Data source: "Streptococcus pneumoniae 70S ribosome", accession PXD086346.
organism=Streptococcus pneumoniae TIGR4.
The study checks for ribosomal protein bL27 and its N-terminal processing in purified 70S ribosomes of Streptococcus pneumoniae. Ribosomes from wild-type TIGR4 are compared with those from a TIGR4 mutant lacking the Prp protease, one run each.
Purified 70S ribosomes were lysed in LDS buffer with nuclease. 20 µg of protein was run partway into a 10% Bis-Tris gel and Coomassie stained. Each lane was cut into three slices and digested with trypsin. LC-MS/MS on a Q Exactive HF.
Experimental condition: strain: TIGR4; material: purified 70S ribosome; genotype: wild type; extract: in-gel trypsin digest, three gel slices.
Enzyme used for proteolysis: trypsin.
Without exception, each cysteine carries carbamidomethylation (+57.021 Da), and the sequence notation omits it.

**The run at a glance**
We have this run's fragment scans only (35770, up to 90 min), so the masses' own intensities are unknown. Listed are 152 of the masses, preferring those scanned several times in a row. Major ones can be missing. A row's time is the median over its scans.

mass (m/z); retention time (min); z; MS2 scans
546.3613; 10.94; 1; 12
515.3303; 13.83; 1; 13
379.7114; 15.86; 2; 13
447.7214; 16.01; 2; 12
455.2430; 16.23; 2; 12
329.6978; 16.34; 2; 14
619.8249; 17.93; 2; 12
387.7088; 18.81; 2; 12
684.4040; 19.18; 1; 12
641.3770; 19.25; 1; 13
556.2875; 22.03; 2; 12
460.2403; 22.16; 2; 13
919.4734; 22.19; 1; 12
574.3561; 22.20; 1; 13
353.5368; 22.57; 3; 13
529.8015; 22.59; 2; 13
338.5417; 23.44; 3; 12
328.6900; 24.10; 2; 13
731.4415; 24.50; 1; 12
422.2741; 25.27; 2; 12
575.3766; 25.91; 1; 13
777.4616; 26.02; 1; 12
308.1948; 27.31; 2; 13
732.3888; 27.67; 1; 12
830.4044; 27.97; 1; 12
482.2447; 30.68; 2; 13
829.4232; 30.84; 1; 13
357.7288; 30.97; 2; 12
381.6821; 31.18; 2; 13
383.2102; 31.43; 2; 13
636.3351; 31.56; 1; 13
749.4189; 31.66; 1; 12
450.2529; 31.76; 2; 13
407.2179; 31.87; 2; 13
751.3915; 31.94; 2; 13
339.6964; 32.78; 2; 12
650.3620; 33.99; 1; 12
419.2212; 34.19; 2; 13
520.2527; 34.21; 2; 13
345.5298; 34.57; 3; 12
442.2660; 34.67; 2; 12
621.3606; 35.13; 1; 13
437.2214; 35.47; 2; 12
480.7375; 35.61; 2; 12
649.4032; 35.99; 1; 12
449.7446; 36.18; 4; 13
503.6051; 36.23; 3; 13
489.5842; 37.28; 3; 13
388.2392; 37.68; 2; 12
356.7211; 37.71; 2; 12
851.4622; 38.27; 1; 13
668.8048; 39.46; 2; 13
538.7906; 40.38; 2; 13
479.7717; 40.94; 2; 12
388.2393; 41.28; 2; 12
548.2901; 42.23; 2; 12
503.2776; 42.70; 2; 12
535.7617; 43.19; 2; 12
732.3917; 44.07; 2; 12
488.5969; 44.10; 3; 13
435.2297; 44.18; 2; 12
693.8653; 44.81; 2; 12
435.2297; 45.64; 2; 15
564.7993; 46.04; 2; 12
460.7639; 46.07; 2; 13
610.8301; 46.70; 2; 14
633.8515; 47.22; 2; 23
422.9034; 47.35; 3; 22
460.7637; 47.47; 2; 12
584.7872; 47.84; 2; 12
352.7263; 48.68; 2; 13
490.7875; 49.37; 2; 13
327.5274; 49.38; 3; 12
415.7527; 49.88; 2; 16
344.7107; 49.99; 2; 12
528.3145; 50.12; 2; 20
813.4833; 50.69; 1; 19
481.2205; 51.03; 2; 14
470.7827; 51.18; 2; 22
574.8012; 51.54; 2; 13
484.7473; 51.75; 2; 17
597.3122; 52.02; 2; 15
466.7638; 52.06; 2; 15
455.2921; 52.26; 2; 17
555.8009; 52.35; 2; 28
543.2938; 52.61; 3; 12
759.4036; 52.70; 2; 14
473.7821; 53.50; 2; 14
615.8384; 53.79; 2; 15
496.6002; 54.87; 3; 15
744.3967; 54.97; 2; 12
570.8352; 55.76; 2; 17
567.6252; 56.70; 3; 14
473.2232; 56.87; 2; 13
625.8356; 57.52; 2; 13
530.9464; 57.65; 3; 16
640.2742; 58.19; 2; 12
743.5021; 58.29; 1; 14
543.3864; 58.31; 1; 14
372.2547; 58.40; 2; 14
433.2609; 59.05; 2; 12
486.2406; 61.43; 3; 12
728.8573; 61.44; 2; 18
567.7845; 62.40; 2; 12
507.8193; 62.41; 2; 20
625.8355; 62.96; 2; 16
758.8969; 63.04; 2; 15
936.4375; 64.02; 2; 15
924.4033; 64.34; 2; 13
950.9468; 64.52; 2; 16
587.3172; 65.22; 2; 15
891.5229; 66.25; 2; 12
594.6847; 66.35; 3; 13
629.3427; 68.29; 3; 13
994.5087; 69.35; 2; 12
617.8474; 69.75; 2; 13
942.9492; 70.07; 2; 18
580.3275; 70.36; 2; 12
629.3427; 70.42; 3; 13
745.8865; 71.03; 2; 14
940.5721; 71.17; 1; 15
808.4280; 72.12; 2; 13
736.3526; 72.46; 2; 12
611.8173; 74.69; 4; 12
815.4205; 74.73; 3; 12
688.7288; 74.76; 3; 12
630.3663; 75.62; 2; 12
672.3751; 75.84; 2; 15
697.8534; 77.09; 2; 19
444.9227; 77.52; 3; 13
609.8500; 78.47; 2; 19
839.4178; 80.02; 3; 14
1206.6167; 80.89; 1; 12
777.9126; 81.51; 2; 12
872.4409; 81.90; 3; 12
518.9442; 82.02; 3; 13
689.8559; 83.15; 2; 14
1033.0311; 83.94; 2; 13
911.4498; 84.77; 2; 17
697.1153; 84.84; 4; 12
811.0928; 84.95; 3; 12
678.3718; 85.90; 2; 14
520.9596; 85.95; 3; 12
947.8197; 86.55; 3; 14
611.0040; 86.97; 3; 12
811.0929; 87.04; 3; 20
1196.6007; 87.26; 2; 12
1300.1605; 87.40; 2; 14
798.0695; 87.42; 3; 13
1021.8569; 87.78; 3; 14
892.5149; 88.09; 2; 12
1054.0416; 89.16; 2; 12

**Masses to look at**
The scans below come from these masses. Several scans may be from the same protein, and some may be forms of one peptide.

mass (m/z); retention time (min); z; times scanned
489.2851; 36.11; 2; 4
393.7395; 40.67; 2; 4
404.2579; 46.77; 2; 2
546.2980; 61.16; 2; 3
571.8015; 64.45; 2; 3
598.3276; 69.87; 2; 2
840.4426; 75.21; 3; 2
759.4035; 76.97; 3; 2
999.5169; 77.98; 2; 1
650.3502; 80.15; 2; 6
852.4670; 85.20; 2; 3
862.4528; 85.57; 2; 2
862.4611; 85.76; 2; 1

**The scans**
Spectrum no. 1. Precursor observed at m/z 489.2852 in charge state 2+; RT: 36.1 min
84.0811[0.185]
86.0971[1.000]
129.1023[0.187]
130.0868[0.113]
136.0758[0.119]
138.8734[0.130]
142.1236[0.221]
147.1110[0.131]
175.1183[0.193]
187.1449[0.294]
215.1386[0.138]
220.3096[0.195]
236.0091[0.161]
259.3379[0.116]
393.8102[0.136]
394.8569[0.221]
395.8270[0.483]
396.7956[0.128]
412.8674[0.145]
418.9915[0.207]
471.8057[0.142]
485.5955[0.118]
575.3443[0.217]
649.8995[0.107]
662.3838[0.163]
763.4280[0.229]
Peak assignments: imm. L/I (86.0971), y1 (175.1183), a2 (187.1449), b2 (215.1386), y5 (575.3443), y6 (662.3838), y7 (763.4280)
Match: LTTSSLVTR - 0.99
From: ABC transporter, ATP-binding/permease protein (SP_1358, A0A0H2UQR4)

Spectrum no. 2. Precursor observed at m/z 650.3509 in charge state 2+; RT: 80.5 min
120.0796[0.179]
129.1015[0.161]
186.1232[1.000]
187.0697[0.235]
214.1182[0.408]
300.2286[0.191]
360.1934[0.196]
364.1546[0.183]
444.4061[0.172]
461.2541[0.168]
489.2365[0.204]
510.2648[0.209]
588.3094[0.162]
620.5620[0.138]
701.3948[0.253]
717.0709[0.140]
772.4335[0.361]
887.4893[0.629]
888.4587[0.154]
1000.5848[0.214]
Peak assignments: b2 (187.0697), y4 (360.1934), y5 (489.2365), b5-H2O (510.2648), y6 (588.3094), y7 (701.3948), y8 (772.4335)
Match: EGLLDALVEAGGR - 0.99
From: ABC transporter, ATP-binding/permease protein (SP_1358, A0A0H2UQR4)

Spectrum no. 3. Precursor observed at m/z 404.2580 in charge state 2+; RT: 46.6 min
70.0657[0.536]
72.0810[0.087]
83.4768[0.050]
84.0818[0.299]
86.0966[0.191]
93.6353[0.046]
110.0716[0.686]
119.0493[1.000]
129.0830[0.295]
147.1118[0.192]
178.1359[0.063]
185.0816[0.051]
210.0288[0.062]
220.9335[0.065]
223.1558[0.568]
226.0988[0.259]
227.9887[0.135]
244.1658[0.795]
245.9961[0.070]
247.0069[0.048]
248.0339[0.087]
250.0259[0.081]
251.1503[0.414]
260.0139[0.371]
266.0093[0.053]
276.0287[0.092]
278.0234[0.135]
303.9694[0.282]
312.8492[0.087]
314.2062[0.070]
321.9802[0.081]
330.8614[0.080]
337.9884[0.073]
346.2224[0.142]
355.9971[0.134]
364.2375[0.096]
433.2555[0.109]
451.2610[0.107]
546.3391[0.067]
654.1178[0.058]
Peak assignments: imm. P (70.0657), imm. K-NH3 (84.0818), imm. L/I (86.0966), imm. H (110.0716), y1 (147.1118), a2 (223.1558), y2 (244.1658), b2 (251.1503), internal ILS (314.2062), b3-H2O (346.2224), b3 (364.2375), b4-H2O (433.2555), b4 (451.2610), b5-H2O (546.3391)
Match: HILSLPK - 0.95
From: ABC transporter, ATP-binding/permease protein (SP_1358, A0A0H2UQR4)

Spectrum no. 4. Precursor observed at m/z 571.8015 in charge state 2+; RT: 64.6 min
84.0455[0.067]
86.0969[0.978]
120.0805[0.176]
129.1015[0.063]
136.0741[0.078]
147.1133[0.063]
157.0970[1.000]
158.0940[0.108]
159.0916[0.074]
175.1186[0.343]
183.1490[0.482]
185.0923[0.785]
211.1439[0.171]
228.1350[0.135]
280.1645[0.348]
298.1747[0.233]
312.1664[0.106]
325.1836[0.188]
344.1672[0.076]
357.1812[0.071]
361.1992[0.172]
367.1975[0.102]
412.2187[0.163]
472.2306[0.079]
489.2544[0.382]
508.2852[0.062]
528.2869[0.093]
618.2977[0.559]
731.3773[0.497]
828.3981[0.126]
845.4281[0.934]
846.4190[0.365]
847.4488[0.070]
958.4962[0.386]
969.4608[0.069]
Peak assignments: imm. E-H2O (84.0455), imm. L/I (86.0969), a2 (157.0970), y1-NH3 (158.0940), imm. W (159.0916), y1 (175.1186), internal PL-CO (183.1490), b2 (185.0923), internal PL (211.1439), internal LN (228.1350), b3-H2O (280.1645), b3 (298.1747), internal PLN (325.1836), y2-NH3 (344.1672), y2 (361.1992), b4 (412.2187), y3-NH3 (472.2306), y3 (489.2544), b5-NH3 (508.2852), y8^2 (528.2869), y4 (618.2977), y5 (731.3773), y6-NH3 (828.3981), y6 (845.4281), y7 (958.4962)
Match: SPLNLEQWR - 0.99
From: ABC transporter, ATP-binding/permease protein (SP_1358, A0A0H2UQR4)

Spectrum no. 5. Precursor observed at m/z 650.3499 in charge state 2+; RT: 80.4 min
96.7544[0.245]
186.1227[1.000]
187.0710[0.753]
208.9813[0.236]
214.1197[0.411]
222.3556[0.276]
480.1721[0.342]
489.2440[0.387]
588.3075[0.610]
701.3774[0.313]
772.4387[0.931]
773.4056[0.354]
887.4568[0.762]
The same precursor as scan 2 and at about the same time. The peaks in common include that scan's b2, y5, y6 and y8.
Peak assignments: b2 (187.0710), y5 (489.2440), y6 (588.3075), y8 (772.4387), y9 (887.4568)
Match: EGLLDALVEAGGR - 0.90
From: ABC transporter, ATP-binding/permease protein (SP_1358, A0A0H2UQR4)

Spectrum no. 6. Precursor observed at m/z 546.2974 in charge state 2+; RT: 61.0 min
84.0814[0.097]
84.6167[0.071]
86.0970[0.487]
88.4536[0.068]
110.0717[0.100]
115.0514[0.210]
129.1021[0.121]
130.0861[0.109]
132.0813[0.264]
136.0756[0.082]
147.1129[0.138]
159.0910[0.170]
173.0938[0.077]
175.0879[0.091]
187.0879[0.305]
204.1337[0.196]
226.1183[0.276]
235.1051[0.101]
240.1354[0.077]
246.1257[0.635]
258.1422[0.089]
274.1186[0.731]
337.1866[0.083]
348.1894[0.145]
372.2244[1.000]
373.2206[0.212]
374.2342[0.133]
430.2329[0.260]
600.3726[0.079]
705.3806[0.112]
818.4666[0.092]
Peak assignments: imm. K-NH3 (84.0814), imm. L/I (86.0970), y1-H2O (129.1021), y1-NH3 (130.0861), imm. Y (136.0756), y1 (147.1129), imm. W (159.0910), internal PQ (226.1183), a2 (246.1257), y2-NH3 (258.1422), b2 (274.1186), internal IAY (348.1894), y3 (372.2244)
Match: SWIAYVPQK - 0.99
From: ABC transporter, ATP-binding/permease protein (SP_1358, A0A0H2UQR4)

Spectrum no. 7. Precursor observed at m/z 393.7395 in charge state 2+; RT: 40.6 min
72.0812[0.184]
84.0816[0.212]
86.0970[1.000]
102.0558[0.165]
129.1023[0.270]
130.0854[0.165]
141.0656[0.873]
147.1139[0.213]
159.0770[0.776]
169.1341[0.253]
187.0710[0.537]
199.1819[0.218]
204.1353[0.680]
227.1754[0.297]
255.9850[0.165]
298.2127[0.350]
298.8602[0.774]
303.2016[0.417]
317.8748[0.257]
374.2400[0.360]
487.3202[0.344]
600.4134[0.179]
Peak assignments: imm. V (72.0812), imm. K-NH3 (84.0816), imm. L/I (86.0970), imm. E (102.0558), y1-H2O (129.1023), y1-NH3 (130.0854), y1 (147.1139), a2 (159.0770), b2 (187.0710), internal LL-CO (199.1819), y2 (204.1353), internal LL (227.1754), internal LLA (298.2127), y3 (303.2016), y4 (374.2400), y5 (487.3202), y6 (600.4134)
Match: GELLAVGK - 0.99
From: ABC transporter, ATP-binding/permease protein (SP_1358, A0A0H2UQR4)

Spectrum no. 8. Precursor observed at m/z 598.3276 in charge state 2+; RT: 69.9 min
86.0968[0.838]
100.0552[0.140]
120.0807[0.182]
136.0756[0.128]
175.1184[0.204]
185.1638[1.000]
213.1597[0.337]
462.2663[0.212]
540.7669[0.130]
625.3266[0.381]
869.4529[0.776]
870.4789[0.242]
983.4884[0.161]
Peak assignments: imm. L/I (86.0968), imm. F (120.0807), imm. Y (136.0756), y1 (175.1184), a2 (185.1638), b2 (213.1597), y4 (462.2663), y5 (625.3266), y7 (869.4529), y8 (983.4884)
Match: LVNPFYSSLR - 0.99
From: ABC transporter, ATP-binding/permease protein (SP_1358, A0A0H2UQR4)

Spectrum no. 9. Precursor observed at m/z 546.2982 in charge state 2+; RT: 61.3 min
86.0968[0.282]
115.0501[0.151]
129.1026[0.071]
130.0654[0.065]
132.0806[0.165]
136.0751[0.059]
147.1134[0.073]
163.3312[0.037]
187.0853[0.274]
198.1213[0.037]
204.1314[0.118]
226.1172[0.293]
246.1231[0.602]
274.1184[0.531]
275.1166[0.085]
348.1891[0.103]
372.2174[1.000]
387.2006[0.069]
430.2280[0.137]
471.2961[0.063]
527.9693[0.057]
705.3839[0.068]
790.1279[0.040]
The same precursor as scan 6 and at about the same time. Recurring here: that scan's b2, y1 and y3.
Peak assignments: imm. L/I (86.0968), y1-H2O (129.1026), imm. Y (136.0751), y1 (147.1134), internal PQ-CO (198.1213), internal PQ (226.1172), a2 (246.1231), b2 (274.1184), internal IAY (348.1891), y3 (372.2174), b3 (387.2006), y4 (471.2961), y6 (705.3839)
Match: SWIAYVPQK - 0.99
From: ABC transporter, ATP-binding/permease protein (SP_1358, A0A0H2UQR4)

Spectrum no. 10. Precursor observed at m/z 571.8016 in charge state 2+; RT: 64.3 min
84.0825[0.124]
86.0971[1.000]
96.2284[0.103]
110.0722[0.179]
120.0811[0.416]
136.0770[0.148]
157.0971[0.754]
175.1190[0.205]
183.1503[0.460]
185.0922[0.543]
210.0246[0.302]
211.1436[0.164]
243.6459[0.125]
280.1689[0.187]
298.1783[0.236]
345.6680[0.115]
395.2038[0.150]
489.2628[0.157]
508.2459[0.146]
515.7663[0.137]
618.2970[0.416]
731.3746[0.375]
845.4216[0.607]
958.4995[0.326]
The same precursor as scan 4 and at about the same time. Recurring here: scan 4's b2, b3, y1, y3, y4, y5, y6 and y7.
Peak assignments: imm. L/I (86.0971), a2 (157.0971), y1 (175.1190), internal PL-CO (183.1503), b2 (185.0922), internal PL (211.1436), b3-H2O (280.1689), b3 (298.1783), y3 (489.2628), y4 (618.2970), y5 (731.3746), y6 (845.4216), y7 (958.4995)
Match: SPLNLEQWR - 0.99
From: ABC transporter, ATP-binding/permease protein (SP_1358, A0A0H2UQR4)

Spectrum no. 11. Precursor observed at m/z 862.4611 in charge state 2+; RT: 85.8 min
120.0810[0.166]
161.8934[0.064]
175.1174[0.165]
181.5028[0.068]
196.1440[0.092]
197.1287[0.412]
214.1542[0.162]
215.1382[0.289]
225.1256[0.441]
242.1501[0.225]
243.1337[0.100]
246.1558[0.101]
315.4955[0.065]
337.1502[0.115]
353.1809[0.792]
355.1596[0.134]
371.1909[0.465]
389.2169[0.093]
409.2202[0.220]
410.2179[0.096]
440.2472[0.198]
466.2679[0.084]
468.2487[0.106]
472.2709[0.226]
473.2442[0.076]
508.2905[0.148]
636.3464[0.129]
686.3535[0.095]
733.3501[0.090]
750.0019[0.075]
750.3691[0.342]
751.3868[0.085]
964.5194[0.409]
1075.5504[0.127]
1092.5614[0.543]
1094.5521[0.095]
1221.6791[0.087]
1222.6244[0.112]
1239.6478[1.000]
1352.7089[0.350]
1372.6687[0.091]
Peak assignments: imm. F (120.0810), y1 (175.1174), internal LQ-CO (214.1542), a2 (215.1382), b2-H2O (225.1256), internal LQ (242.1501), b2 (243.1337), y2 (246.1558), b3-H2O (353.1809), b3 (371.1909), internal QIF (389.2169), y3 (409.2202), b4-H2O (466.2679), y4 (508.2905), y5 (636.3464), y6-NH3 (733.3501), y8 (964.5194), y9-NH3 (1075.5504), y9 (1092.5614), y10-NH3 (1222.6244), y10 (1239.6478), y11 (1352.7089)
Match: ELQIFQTLNQVYAR picked at isotope +1 - 0.99
From: ABC transporter, ATP-binding/permease protein (SP_1358, A0A0H2UQR4)

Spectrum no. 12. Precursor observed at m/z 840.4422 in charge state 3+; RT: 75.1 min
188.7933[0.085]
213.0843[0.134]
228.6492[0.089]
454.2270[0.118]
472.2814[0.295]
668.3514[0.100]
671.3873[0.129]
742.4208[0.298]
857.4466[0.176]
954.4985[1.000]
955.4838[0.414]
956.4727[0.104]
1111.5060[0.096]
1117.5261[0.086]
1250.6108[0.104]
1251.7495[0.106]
Peak assignments: y6 (671.3873), y7 (742.4208), y8 (857.4466), y9 (954.4985)
Match: DKVLQVQELTFTYPDAAQPSLR - 0.60
From: ABC transporter, ATP-binding/permease protein (SP_1358, A0A0H2UQR4), if the peptide is right

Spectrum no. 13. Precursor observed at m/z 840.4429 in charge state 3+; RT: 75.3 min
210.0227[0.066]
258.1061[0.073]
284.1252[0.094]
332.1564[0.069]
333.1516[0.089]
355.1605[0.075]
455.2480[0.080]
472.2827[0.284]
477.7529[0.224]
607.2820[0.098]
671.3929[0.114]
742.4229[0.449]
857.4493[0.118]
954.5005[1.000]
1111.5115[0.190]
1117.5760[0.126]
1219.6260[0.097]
Peak assignments: internal PDA (284.1252), internal PDAA (355.1605), y4 (472.2827), y9^2 (477.7529), y6 (671.3929), y7 (742.4229), y8 (857.4493), y9 (954.5005), y10 (1117.5760)
Match: DKVLQVQELTFTYPDAAQPSLR - 0.90
From: ABC transporter, ATP-binding/permease protein (SP_1358, A0A0H2UQR4)

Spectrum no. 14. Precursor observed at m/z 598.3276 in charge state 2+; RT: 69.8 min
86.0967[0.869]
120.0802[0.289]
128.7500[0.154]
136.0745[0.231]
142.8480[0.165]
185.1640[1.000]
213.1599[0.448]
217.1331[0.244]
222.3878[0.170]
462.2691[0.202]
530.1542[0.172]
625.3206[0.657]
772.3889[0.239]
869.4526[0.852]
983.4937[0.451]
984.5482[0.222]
Same precursor as scan 8 and at about the same time. Shared peaks include scan 8's b2, y4, y5, y7 and y8.
Peak assignments: imm. L/I (86.0967), imm. F (120.0802), imm. Y (136.0745), a2 (185.1640), b2 (213.1599), y4 (462.2691), y5 (625.3206), y6 (772.3889), y7 (869.4526), y8 (983.4937)
Match: LVNPFYSSLR - 0.99
From: ABC transporter, ATP-binding/permease protein (SP_1358, A0A0H2UQR4)

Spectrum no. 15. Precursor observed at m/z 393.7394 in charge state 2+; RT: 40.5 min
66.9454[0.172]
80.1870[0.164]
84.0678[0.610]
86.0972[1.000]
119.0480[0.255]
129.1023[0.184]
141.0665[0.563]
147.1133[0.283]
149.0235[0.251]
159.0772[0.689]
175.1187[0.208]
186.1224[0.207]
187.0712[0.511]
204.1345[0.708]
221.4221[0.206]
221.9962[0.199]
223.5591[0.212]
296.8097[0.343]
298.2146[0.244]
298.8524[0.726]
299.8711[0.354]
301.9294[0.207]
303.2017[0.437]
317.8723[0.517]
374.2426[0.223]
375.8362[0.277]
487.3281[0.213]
Same precursor as scan 7 and at about the same time. Recurring here: that scan's b2, y1, y2, y3, y4 and y5.
Peak assignments: imm. L/I (86.0972), y1-H2O (129.1023), y1 (147.1133), a2 (159.0772), y2-H2O (186.1224), b2 (187.0712), y2 (204.1345), internal LLA (298.2146), y3 (303.2017), y4 (374.2426), y5 (487.3281)
Match: GELLAVGK - 0.99
From: ABC transporter, ATP-binding/permease protein (SP_1358, A0A0H2UQR4)

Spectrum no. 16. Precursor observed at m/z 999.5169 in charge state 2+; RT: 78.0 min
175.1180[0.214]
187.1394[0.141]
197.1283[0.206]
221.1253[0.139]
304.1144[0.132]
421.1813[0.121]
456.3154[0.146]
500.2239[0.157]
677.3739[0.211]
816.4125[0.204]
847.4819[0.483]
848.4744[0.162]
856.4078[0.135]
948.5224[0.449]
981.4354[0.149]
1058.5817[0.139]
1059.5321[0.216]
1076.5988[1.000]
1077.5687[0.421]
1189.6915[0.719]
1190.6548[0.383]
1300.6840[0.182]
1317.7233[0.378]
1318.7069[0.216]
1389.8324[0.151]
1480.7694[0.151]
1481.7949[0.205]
Peak assignments: y1 (175.1180), b2-H2O (197.1283), internal TSD (304.1144), y5 (677.3739), y7 (847.4819), y8 (948.5224), y9-H2O (1058.5817), y9 (1076.5988), y10 (1189.6915), y11-NH3 (1300.6840), y11 (1317.7233), y12 (1480.7694)
Match: LTSDTYQIQTGINQFLR - 0.99
From: ABC transporter, ATP-binding/permease protein (SP_1358, A0A0H2UQR4)

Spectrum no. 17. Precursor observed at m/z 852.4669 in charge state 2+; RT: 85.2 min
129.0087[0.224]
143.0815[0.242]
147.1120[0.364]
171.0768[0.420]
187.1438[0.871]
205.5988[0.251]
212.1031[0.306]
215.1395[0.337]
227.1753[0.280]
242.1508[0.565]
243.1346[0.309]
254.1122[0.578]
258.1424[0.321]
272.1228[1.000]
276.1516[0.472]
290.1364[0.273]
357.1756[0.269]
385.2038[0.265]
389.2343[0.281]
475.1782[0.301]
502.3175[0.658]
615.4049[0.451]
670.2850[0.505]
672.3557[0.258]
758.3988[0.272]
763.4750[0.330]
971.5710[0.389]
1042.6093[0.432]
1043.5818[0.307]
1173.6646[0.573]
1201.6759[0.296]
Peak assignments: y1 (147.1120), b2-H2O (171.0768), internal TL-CO (187.1438), internal TL (215.1395), internal IL (227.1753), internal LQ (242.1508), internal LE (243.1346), y2-H2O (258.1424), b3-H2O (272.1228), y2 (276.1516), b3 (290.1364), internal DQI (357.1756), b4-H2O (385.2038), y3 (389.2343), y4 (502.3175), y5 (615.4049), y8 (971.5710), y9 (1042.6093), y10 (1173.6646)
Match: TSTLQMADQILLLEK - 0.99
From: ABC transporter, ATP-binding/permease protein (SP_1358, A0A0H2UQR4)

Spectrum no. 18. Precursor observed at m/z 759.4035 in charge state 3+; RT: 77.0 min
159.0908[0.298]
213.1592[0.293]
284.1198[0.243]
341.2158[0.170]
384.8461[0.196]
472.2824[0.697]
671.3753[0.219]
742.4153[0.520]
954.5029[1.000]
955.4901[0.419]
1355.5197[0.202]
Relative to scan 13, the neutral mass is about 243.12 Da lighter. Recurring here: scan 13's y4, y7 and y9.
Peak assignments: b2 (213.1592), internal PDA (284.1198), b3 (341.2158), y4 (472.2824), y6 (671.3753), y7 (742.4153), y9 (954.5029)
Match: VLQVQELTFTYPDAAQPSLR - 0.90
From: ABC transporter, ATP-binding/permease protein (SP_1358, A0A0H2UQR4)

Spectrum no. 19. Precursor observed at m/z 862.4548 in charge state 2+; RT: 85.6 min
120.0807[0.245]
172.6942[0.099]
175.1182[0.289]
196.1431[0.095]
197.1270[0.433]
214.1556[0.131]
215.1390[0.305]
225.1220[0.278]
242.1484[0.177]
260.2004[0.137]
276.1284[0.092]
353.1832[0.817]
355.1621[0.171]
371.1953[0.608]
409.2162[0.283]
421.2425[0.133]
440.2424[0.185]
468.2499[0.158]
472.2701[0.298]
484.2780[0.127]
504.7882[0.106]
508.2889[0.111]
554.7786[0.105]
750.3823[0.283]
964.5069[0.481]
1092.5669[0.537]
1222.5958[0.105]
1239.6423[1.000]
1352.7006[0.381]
Peak assignments: imm. F (120.0807), y1 (175.1182), internal LQ-CO (214.1556), a2 (215.1390), b2-H2O (225.1220), internal LQ (242.1484), b3-H2O (353.1832), b3 (371.1953), y3 (409.2162), b4 (484.2780), y4 (508.2889), y6 (750.3823), y8 (964.5069), y9 (1092.5669), y10 (1239.6423)
Match: ELQIFQTLNQVYAR picked at isotope +1 - 0.90
From: ABC transporter, ATP-binding/permease protein (SP_1358, A0A0H2UQR4)

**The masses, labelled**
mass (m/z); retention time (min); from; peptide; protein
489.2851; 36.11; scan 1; LTTSSLVTR; ABC transporter, ATP-binding/permease protein (A0A0H2UQR4)
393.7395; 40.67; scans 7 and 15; GELLAVGK; ABC transporter, ATP-binding/permease protein (A0A0H2UQR4)
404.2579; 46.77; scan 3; HILSLPK; ABC transporter, ATP-binding/permease protein (A0A0H2UQR4)
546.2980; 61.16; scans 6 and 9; SWIAYVPQK; ABC transporter, ATP-binding/permease protein (A0A0H2UQR4)
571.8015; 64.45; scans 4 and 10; SPLNLEQWR; ABC transporter, ATP-binding/permease protein (A0A0H2UQR4)
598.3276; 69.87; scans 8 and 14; LVNPFYSSLR; ABC transporter, ATP-binding/permease protein (A0A0H2UQR4)
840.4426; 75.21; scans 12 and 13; DKVLQVQELTFTYPDAAQPSLR; ABC transporter, ATP-binding/permease protein (A0A0H2UQR4)
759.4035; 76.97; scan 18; VLQVQELTFTYPDAAQPSLR; ABC transporter, ATP-binding/permease protein (A0A0H2UQR4)
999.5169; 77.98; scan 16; LTSDTYQIQTGINQFLR; ABC transporter, ATP-binding/permease protein (A0A0H2UQR4)
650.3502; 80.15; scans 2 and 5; EGLLDALVEAGGR; ABC transporter, ATP-binding/permease protein (A0A0H2UQR4)
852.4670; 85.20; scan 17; TSTLQMADQILLLEK; ABC transporter, ATP-binding/permease protein (A0A0H2UQR4)
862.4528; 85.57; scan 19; ELQIFQTLNQVYAR picked at isotope +1; ABC transporter, ATP-binding/permease protein (A0A0H2UQR4)
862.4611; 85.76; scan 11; ELQIFQTLNQVYAR picked at isotope +1; ABC transporter, ATP-binding/permease protein (A0A0H2UQR4)

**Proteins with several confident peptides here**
- Scans 1, 2, 3, 4, 5, 6, 7, 8, 9, 10, 11, 13, 14, 15, 16, 17, 18 and 19: 12 peptides of ABC transporter, ATP-binding/permease protein (SP_1358, A0A0H2UQR4). These scans cover residues 95-101, 107-132, 176-185, 214-227, 329-350, 398-415, 457-469 and 529-551 of its 574 residues. Scan 12 may belong here too.